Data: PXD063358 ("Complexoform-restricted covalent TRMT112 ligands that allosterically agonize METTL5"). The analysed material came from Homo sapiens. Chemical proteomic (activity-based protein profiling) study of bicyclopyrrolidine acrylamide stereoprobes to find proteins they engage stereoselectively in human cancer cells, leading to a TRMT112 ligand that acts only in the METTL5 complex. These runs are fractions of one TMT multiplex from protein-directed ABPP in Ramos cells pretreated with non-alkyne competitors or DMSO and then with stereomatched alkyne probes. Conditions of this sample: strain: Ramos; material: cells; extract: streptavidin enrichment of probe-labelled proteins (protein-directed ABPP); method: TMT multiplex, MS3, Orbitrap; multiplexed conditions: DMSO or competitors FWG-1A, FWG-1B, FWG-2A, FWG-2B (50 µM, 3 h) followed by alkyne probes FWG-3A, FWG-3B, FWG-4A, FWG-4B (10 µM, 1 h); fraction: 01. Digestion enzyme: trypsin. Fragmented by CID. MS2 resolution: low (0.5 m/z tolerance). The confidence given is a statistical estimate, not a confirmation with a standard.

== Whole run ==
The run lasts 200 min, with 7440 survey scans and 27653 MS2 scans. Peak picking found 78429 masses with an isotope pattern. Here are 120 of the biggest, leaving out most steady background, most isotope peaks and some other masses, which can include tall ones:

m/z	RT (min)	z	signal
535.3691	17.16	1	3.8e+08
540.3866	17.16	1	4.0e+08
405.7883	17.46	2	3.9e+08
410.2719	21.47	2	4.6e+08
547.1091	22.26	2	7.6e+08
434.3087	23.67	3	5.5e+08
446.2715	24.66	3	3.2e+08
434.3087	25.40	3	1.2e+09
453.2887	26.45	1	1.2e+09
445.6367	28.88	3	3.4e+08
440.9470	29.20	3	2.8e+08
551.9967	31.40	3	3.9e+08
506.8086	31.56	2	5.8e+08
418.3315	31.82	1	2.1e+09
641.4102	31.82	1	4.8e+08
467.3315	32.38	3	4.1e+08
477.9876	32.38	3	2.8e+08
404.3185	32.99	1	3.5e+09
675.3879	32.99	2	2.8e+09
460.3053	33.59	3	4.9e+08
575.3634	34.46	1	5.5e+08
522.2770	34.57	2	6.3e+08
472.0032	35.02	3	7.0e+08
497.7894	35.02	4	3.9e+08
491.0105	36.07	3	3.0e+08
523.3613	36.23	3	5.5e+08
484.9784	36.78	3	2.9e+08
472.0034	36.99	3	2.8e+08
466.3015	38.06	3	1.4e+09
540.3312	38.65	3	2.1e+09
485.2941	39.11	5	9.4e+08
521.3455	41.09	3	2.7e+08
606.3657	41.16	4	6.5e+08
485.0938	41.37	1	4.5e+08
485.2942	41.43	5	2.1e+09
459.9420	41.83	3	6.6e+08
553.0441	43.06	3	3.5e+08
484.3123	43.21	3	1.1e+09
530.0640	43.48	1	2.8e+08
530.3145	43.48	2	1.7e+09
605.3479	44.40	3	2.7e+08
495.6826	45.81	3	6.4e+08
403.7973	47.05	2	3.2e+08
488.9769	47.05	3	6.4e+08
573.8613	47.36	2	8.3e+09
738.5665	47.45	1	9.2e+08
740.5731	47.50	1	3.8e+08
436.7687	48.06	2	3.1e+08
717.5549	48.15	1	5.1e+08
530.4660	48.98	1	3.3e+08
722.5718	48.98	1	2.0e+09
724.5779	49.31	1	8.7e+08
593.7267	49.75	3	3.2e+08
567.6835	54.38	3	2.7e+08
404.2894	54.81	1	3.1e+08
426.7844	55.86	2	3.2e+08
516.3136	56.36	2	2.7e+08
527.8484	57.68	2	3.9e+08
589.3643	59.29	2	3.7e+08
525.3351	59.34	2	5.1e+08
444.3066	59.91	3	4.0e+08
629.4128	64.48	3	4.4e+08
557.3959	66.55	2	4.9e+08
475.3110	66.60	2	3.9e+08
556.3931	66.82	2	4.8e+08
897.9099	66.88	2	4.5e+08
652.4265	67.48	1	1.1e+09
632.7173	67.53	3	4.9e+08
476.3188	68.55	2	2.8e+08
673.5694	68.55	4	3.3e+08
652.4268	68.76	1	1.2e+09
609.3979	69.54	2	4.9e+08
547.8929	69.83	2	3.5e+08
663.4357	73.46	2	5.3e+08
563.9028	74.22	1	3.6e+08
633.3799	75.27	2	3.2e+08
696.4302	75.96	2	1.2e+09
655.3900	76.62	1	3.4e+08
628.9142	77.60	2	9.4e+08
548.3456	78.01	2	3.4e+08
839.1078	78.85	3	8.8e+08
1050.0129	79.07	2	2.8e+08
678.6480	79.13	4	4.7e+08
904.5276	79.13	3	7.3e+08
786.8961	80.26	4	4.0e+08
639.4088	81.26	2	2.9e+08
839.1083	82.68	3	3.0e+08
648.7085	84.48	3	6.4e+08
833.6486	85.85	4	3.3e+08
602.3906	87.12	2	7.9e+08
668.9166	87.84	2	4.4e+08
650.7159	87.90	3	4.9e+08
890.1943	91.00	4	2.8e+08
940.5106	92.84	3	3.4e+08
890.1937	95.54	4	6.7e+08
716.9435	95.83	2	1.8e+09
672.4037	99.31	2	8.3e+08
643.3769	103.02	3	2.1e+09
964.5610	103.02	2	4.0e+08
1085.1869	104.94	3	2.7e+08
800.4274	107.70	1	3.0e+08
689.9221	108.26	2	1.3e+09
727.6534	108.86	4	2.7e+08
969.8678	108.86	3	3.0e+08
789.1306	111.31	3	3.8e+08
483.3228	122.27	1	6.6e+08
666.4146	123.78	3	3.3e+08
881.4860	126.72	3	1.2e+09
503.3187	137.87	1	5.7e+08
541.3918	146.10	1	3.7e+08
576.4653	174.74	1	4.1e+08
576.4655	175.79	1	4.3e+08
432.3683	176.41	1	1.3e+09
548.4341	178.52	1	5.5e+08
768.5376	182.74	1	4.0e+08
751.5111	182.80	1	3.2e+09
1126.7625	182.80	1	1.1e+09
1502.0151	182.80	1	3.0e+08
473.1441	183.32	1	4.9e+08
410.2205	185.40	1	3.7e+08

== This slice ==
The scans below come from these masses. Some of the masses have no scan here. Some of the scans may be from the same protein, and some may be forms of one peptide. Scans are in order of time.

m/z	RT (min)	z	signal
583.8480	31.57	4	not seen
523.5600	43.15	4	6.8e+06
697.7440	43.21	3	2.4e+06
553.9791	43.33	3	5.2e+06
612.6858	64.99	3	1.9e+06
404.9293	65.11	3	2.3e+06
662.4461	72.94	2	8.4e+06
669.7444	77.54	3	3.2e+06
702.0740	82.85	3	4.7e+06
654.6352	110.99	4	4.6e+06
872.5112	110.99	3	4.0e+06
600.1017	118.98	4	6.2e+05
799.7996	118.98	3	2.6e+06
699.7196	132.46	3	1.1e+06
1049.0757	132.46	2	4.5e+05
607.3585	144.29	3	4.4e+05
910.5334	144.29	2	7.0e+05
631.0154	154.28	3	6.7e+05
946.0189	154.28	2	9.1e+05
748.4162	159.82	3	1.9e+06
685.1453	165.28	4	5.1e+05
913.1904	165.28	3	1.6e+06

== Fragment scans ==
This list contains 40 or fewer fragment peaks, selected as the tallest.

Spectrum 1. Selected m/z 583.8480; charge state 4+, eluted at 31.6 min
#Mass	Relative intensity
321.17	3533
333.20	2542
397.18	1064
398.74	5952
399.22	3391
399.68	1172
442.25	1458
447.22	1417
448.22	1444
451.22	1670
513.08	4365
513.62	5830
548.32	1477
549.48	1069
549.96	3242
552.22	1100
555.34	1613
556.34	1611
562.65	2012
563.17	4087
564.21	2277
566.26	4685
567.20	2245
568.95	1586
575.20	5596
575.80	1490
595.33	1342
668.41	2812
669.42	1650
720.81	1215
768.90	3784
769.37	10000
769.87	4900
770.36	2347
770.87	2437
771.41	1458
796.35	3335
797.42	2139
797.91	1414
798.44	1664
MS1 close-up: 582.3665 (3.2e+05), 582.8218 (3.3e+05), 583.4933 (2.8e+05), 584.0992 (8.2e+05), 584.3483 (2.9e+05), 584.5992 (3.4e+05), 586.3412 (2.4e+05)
Interpreted peaks:
769.37  y12++
398.74  b4++
513.08  y12+++
796.35  b4
668.41  b3
797.42  b4 iso1
451.22  y1
555.34  b2
442.25  b1
447.22  b5++
595.33  y3
720.81  y11++
Hits:
1) [TMTpro]-HLLQPPPRPAQPTSGK[TMTpro], 99%
Protein: Integrator complex subunit 9 (INTS9, Q9NV88)

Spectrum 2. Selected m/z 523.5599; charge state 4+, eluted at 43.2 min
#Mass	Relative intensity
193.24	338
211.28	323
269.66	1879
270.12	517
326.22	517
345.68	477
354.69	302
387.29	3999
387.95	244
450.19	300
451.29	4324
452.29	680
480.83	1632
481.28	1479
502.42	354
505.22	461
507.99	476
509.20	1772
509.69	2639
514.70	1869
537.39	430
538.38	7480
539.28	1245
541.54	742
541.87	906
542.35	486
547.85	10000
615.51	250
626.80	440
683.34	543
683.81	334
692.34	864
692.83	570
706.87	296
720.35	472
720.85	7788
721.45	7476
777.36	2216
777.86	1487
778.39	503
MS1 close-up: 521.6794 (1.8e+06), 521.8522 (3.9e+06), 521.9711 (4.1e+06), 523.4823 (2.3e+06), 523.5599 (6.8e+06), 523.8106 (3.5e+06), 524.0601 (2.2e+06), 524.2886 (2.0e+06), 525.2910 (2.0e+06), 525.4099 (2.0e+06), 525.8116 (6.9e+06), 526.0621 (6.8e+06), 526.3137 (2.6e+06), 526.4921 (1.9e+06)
Interpreted peaks:
547.85  b13+++
720.85  b11++
538.38  y2
451.29  y1
777.36  b12++
269.66  y2++
509.20  y12+++
481.28  b11+++
541.87  b7++
692.34  b10++
452.29  y1 iso1
326.22  y3++
505.22  y7++
354.69  y4++
Hits:
1) [TMTpro]-VYAHHAVSTLGISK[TMTpro], 99%
Protein: Inactive hydroxysteroid dehydrogenase-like protein 1 (HSDL1, Q3SXM5)

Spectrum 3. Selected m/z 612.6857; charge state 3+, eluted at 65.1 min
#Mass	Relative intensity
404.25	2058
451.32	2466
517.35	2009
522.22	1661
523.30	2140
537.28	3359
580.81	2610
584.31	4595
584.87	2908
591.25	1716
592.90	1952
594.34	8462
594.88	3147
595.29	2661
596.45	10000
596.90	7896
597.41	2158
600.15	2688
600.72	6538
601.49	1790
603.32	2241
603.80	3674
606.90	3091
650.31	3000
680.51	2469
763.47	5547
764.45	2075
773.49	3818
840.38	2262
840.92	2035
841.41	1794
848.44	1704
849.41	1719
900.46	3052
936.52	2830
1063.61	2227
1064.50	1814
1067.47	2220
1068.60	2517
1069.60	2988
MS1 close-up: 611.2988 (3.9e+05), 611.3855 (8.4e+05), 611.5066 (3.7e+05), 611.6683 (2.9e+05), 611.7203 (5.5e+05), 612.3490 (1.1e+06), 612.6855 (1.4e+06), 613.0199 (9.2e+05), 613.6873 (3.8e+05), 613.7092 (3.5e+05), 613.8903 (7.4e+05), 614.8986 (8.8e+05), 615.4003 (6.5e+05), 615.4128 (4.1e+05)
Interpreted peaks:
596.45  y9++
594.34  b7++
763.47  y6
773.49  b4
537.28  b6++
606.90  prec-H2O+++
900.46  y7
650.31  y5
584.87  b7-H2O++
936.52  b5
1063.61  y8
764.45  y6 iso1
404.25  b1
517.35  b2
1064.50  y8 iso1
522.22  y4
Hits:
1) [TMTpro]-VIQQYHLQYLAR, 99%
Protein: Nck-associated protein 1-like (NCKAP1L, P55160)

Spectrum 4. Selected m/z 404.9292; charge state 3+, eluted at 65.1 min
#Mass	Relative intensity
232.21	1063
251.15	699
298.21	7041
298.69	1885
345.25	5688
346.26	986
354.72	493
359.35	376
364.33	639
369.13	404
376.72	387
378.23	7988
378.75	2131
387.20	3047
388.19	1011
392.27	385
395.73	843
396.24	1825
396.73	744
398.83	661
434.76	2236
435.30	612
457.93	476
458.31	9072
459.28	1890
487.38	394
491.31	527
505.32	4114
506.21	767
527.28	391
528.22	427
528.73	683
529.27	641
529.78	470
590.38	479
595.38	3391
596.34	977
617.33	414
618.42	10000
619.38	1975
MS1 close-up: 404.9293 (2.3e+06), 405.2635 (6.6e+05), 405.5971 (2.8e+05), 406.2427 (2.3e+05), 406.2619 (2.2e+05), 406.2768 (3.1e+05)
Interpreted peaks:
618.42  b3
458.31  y4
378.23  b4++
298.21  y5++
345.25  y3
505.32  b2
595.38  y5
434.76  b5++
619.38  b3 iso1
459.28  y4 iso1
232.21  y2
596.34  y5 iso1
506.21  b2 iso1
364.33  a1
491.31  b6++
354.72  y6++
590.38  a3
487.38  b2-H2O
392.27  b1
Hits:
1) [TMTpro]-SIIHLLGR, 45%
2) [TMTpro]-SIHILLGR, 30%
Two adjacent residues could be the other way round.

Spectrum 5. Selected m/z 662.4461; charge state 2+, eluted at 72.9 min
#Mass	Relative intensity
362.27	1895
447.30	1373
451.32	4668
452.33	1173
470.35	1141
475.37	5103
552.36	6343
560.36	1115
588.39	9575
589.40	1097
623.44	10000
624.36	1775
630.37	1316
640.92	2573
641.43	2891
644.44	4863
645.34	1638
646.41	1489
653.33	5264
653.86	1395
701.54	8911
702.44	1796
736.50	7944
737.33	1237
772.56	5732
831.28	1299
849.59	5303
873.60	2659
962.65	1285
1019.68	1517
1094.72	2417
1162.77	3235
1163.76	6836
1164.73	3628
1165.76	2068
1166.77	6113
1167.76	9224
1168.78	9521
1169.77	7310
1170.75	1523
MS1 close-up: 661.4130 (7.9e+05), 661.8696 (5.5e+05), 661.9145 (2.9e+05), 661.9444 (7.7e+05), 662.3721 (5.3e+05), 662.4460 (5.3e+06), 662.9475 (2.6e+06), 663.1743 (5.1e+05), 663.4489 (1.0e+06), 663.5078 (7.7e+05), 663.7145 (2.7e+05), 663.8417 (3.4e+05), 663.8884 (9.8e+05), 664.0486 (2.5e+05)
Interpreted peaks:
623.44  y3
588.39  b3
701.54  b4
736.50  y4
552.36  y2
772.56  b5
849.59  y5
653.33  prec-H2O++
475.37  b2
451.32  y1
873.60  b6
362.27  b1
702.44  b4 iso1
624.36  y3 iso1
447.30  a2
962.65  y6
737.33  y4 iso1
452.33  y1 iso1
560.36  a3
589.40  b3 iso1
Hits:
1) [TMTpro]-GLLLATK[TMTpro], 99%
Protein: E3 ubiquitin-protein ligase BRE1B (RNF40, O75150)

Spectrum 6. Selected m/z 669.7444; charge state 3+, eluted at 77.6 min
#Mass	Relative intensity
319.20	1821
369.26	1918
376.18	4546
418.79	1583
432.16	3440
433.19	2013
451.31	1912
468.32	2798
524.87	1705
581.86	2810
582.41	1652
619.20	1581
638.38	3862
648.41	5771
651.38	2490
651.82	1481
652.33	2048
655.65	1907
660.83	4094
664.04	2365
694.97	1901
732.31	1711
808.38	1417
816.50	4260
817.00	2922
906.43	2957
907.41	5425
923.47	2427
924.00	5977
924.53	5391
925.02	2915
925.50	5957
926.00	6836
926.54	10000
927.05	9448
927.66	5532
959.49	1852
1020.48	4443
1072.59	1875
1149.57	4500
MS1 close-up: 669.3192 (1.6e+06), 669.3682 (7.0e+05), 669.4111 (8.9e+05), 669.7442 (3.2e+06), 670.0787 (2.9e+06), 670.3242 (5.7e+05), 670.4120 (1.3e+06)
Interpreted peaks:
376.18  y3
816.50  b9++
638.38  b6++
581.86  b5++
468.32  b3++
664.04  prec-H2O+++
369.26  b1++
694.97  b7++
1072.59  y9
959.49  y8
732.31  y6
524.87  b4++
418.79  b2++
619.20  y5
Hits:
1) [TMTpro]-K[TMTpro]VVLNILQDSNR, 99%
Protein: Cytoskeleton-associated protein 2-like (CKAP2L, Q8IYA6)

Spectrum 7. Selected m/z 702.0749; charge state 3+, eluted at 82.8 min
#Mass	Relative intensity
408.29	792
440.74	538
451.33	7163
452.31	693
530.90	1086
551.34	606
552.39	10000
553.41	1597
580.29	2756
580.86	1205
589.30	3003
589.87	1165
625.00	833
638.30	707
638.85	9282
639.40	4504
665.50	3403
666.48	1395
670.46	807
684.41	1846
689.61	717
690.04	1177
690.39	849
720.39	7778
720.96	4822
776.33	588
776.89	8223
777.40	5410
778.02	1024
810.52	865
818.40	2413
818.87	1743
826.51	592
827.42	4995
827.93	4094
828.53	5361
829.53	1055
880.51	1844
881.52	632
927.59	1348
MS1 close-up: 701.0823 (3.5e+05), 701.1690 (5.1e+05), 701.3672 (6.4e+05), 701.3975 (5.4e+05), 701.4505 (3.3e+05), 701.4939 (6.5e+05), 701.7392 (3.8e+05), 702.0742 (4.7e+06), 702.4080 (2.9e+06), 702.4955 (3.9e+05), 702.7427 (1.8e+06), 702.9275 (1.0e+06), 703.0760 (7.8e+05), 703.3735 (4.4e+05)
Interpreted peaks:
552.39  y2
638.85  b8++
776.89  b10++
720.39  b9++
451.33  y1
828.53  y4
827.42  b11++
665.50  y3
589.30  b7++
580.29  b7-H2O++
880.51  b4
553.41  y2 iso1
666.48  y3 iso1
927.59  y5
530.90  b6-H2O++
829.53  y4 iso1
810.52  y4-H2O
452.31  y1 iso1
881.52  b4 iso1
440.74  b4++
Hits:
1) [TMTpro]-HQFYPTVVYLTK[TMTpro], 99%
Protein: E3 ubiquitin-protein ligase synoviolin (SYVN1, Q86TM6)

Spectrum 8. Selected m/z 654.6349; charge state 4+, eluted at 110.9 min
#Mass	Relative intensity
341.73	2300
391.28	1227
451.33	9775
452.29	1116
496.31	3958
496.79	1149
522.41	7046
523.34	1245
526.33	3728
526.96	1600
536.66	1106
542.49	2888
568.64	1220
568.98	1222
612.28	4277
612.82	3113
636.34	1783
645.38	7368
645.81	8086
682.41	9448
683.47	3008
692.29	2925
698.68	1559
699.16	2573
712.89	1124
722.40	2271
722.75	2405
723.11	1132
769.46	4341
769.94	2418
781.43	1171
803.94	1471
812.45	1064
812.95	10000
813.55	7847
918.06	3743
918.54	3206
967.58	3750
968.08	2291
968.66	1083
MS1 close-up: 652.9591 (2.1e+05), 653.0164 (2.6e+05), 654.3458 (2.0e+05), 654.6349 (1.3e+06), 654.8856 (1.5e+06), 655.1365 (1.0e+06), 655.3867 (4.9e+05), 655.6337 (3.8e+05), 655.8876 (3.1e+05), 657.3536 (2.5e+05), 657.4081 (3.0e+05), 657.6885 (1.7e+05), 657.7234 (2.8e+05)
Interpreted peaks:
812.95  b9++
451.33  y1
682.41  y3
522.41  y2
769.46  b8++
496.31  y6++
967.58  b12++
918.06  b11++
526.33  b4++
683.47  y3 iso1
341.73  y3++
803.94  b9-H2O++
523.34  y2 iso1
391.28  y4++
781.43  y4
712.89  b7++
452.29  y1 iso1
Hits:
1) [TMTpro]-WAGK[TMTpro]PFELSPLVC[Carbamidomethyl]AK[TMTpro], 99%
Protein: Zinc finger C3HC-type protein 1 (ZC3HC1, Q86WB0)

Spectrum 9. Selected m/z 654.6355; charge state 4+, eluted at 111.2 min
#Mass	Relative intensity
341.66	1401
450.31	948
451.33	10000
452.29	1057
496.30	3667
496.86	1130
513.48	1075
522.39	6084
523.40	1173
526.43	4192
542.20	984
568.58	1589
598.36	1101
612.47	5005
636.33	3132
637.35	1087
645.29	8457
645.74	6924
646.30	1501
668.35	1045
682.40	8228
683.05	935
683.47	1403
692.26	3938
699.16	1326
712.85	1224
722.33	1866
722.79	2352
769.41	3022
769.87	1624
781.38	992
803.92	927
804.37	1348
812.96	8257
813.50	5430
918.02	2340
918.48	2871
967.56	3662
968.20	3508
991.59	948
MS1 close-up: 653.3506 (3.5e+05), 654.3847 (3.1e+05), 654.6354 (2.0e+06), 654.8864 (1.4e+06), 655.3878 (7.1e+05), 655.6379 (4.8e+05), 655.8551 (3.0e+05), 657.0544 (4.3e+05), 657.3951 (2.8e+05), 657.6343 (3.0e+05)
The same precursor as scan 8 and at about the same time. The peaks in common include scan 8's b9++, b11++, b12++, y1, y2, y3, y4 and y6++.
Interpreted peaks:
451.33  y1
812.96  b9++
682.40  y3
522.39  y2
526.43  b4++
496.30  y6++
967.56  b12++
769.41  b8++
918.48  b11++
712.85  b7++
523.40  y2 iso1
452.29  y1 iso1
781.38  y4
991.59  y6
Hits:
1) [TMTpro]-WAGK[TMTpro]PFELSPLVC[Carbamidomethyl]AK[TMTpro], 99%
Protein: Zinc finger C3HC-type protein 1 (ZC3HC1, Q86WB0)

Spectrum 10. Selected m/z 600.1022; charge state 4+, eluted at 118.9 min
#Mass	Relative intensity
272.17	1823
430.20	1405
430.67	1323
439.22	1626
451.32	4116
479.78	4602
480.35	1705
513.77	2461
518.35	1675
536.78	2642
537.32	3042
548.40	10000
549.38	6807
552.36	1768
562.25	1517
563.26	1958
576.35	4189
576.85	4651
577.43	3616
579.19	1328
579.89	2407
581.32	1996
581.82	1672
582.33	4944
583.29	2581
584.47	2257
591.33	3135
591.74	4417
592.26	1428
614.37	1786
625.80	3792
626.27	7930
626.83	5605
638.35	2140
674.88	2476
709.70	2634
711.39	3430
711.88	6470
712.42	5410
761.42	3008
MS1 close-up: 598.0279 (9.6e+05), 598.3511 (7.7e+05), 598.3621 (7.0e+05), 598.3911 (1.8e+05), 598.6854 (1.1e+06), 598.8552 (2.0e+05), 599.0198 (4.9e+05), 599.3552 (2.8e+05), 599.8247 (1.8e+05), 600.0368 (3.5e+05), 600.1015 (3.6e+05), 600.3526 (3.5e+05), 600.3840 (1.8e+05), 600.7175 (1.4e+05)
Interpreted peaks:
711.88  y10++
761.42  y4
638.35  y9++
581.32  y8++
272.17  y2
579.19  y13+++
Hits:
1) [TMTpro]-IMNLTVM[Oxidation]LDTALGK[TMTpro]PR, 90%
Protein: NudC domain-containing protein 1 (NUDCD1, Q96RS6)

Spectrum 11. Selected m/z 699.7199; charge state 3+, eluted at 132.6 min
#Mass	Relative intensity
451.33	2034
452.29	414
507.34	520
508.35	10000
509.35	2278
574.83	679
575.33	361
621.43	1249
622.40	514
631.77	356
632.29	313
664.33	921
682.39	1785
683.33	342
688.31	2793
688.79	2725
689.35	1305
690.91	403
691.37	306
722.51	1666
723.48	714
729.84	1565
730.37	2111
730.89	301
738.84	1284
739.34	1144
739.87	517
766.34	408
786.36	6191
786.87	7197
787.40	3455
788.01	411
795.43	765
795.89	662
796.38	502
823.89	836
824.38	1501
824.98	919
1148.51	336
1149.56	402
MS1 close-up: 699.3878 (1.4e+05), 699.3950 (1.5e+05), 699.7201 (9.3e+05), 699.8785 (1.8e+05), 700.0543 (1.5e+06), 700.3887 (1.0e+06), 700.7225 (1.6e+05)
Interpreted peaks:
508.35  y2
786.87  b10-H2O++
688.31  b8++
509.35  y2 iso1
451.33  y1
722.51  y4
729.84  b9-H2O++
824.38  b11++
738.84  b9++
621.43  y3
795.43  b10++
723.48  y4 iso1
574.83  b6++
622.40  y3 iso1
452.29  y1 iso1
766.34  b3
631.77  b7++
1148.51  b6
Hits:
1) [TMTpro]-DWC[Carbamidomethyl]PWVNITLGK[TMTpro], 99%
Protein: Zinc finger C3HC-type protein 1 (ZC3HC1, Q86WB0)

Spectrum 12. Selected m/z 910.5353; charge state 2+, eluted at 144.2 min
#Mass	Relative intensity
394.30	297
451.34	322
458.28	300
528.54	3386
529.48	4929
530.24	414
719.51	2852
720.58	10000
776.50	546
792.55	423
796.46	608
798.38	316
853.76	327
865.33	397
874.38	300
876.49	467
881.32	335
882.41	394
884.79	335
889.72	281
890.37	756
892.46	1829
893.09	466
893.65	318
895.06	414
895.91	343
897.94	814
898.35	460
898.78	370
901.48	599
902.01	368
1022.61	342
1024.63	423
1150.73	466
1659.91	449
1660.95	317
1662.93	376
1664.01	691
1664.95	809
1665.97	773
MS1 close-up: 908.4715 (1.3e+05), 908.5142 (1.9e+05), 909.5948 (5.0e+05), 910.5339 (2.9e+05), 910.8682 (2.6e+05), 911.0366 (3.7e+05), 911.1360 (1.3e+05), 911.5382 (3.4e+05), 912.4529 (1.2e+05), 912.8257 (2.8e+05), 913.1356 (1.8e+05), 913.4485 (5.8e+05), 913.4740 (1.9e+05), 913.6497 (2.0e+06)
Interpreted peaks:
892.46  b5-NH3
796.46  b4
901.48  prec-H2O++
1150.73  b7
1024.63  y9
1022.61  b6
798.38  y7
458.28  y4
Hits:
1) [TMTpro]-SFQEILQIVSPVR, 90%
Protein: Protein MON2 homolog (MON2, Q7Z3U7)

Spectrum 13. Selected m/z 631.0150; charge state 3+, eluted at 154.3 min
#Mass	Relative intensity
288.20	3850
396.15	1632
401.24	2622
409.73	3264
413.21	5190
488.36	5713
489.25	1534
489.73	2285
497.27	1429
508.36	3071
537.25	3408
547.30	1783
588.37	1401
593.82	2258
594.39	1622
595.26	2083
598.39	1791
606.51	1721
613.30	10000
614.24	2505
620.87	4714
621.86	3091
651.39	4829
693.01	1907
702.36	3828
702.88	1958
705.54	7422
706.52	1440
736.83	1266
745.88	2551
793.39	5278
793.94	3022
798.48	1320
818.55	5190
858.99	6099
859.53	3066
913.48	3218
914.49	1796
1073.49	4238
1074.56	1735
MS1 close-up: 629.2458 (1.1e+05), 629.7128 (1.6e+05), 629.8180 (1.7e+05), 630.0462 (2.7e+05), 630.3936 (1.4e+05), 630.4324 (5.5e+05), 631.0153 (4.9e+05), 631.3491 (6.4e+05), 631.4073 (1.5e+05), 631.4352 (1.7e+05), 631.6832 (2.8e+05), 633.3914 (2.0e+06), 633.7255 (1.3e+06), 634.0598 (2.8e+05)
Interpreted peaks:
705.54  b4
858.99  b12++
488.36  y4
793.39  b11-H2O++
818.55  b5
651.39  y5
620.87  b8++
1073.49  y8
288.20  y2
702.36  b9++
537.25  y8++
913.48  y7
401.24  y3
745.88  b10++
489.73  b6++
593.82  y9++
914.49  y7 iso1
547.30  b7++
1074.56  y8 iso1
606.51  b3
489.25  y4 iso1
706.52  b4 iso1
588.37  b3-H2O
798.48  y6
736.83  b10-H2O++
Hits:
1) [TMTpro]-SITVIC[Carbamidomethyl]DFYSLIR, 99%
Protein: Inactive hydroxysteroid dehydrogenase-like protein 1 (HSDL1, Q3SXM5)

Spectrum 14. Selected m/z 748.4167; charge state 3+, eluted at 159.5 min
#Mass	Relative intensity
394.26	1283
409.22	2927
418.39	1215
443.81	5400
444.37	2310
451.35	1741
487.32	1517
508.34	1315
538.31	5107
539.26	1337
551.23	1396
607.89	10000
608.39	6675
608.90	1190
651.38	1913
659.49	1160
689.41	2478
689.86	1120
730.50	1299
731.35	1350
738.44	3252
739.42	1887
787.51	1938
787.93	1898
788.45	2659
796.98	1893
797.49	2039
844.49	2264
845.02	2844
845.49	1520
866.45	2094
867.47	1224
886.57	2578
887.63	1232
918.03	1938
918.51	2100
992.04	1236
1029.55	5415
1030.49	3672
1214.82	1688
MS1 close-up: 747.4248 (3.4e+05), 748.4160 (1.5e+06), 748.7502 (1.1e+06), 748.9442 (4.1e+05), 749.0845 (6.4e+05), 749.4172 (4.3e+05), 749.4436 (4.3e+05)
Interpreted peaks:
607.89  b8++
1029.55  y8
443.81  b5++
538.31  y4
1030.49  y8 iso1
738.44  y6
409.22  y3
886.57  b5
689.41  b9++
844.49  b12-H2O++
918.51  b13++
866.45  y7
787.51  b4
651.38  y5
796.98  b11++
739.42  y6 iso1
1214.82  b8
539.26  y4 iso1
992.04  b14++
887.63  b5 iso1
867.47  y7 iso1
418.39  b1
659.49  b3
Hits:
1) [TMTpro]-LLQQVSQIYQSIEFSR, 99%
Protein: Eukaryotic translation initiation factor 3 subunit A (EIF3A, Q14152)

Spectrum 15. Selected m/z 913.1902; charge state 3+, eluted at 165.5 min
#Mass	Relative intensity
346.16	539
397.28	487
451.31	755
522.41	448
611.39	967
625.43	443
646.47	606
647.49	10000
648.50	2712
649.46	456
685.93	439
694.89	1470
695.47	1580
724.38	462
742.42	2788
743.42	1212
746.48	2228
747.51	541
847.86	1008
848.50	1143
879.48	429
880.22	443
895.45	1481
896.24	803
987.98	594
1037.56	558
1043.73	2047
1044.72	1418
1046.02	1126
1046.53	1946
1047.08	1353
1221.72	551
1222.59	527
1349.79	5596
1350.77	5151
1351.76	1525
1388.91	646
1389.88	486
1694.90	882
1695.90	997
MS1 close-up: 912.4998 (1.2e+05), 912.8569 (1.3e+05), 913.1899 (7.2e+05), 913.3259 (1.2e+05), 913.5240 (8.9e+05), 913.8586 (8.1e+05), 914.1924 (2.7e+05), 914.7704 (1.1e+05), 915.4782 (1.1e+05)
Interpreted peaks:
647.49  y3
1349.79  b8
1350.77  b8 iso1
648.50  y3 iso1
746.48  y4
1043.73  y7
1046.53  b15++
694.89  y10++
1044.72  y7 iso1
847.86  b11++
1695.90  b11 iso1
611.39  b7++
1694.90  b11
451.31  y1
1388.91  y10
646.47  y9++
1221.72  b7
747.51  y4 iso1
1222.59  b7 iso1
1389.88  y10 iso1
522.41  y7++
685.93  y10-H2O++
879.48  b4
Hits:
1) [TMTpro]-WIFQDNLQPFTPSLVPVK[TMTpro], 90%
Protein: Ligand-dependent nuclear receptor-interacting factor 1 (LRIF1, Q5T3J3)

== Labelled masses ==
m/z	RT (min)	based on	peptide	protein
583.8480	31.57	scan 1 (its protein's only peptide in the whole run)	[TMTpro]-HLLQPPPRPAQPTSGK[TMTpro]	INTS9 (rests on one peptide)
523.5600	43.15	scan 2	[TMTpro]-VYAHHAVSTLGISK[TMTpro]	HSDL1
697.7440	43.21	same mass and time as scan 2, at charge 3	[TMTpro]-VYAHHAVSTLGISK[TMTpro]	HSDL1
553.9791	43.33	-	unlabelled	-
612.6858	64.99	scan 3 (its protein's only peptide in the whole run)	[TMTpro]-VIQQYHLQYLAR	NCKAP1L (rests on one peptide)
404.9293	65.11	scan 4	[TMTpro]-SIIHLLGR (only a guess)	-
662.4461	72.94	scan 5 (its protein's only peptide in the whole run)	[TMTpro]-GLLLATK[TMTpro]	RNF40 (rests on one peptide)
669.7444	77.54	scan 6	[TMTpro]-K[TMTpro]VVLNILQDSNR	CKAP2L
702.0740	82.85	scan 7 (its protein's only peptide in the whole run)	[TMTpro]-HQFYPTVVYLTK[TMTpro]	SYVN1 (rests on one peptide)
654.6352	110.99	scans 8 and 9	[TMTpro]-WAGK[TMTpro]PFELSPLVC[Carbamidomethyl]AK[TMTpro]	ZC3HC1
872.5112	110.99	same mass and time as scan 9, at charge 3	[TMTpro]-WAGK[TMTpro]PFELSPLVC[Carbamidomethyl]AK[TMTpro]	ZC3HC1
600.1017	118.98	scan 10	[TMTpro]-IMNLTVM[Oxidation]LDTALGK[TMTpro]PR	NUDCD1
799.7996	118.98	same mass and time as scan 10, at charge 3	[TMTpro]-IMNLTVM[Oxidation]LDTALGK[TMTpro]PR	NUDCD1
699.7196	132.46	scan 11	[TMTpro]-DWC[Carbamidomethyl]PWVNITLGK[TMTpro]	ZC3HC1
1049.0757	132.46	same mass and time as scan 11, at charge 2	[TMTpro]-DWC[Carbamidomethyl]PWVNITLGK[TMTpro]	ZC3HC1
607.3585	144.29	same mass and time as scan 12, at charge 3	[TMTpro]-SFQEILQIVSPVR	MON2
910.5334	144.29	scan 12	[TMTpro]-SFQEILQIVSPVR	MON2
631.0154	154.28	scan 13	[TMTpro]-SITVIC[Carbamidomethyl]DFYSLIR	HSDL1
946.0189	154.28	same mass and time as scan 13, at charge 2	[TMTpro]-SITVIC[Carbamidomethyl]DFYSLIR	HSDL1
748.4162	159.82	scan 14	[TMTpro]-LLQQVSQIYQSIEFSR	EIF3A
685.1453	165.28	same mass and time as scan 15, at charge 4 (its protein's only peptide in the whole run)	[TMTpro]-WIFQDNLQPFTPSLVPVK[TMTpro]	LRIF1 (rests on one peptide)
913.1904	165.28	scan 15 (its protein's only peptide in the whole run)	[TMTpro]-WIFQDNLQPFTPSLVPVK[TMTpro]	LRIF1 (rests on one peptide)

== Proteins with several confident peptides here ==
- Scans 2 and 13: 2 peptides of Inactive hydroxysteroid dehydrogenase-like protein 1 (HSDL1, Q3SXM5). These scans cover residues 37-49 and 274-287 of its 330 residues.
- Scans 8, 9 and 11: 2 peptides of Zinc finger C3HC-type protein 1 (ZC3HC1, Q86WB0). These scans cover residues 90-104 and 427-438 of its 502 residues.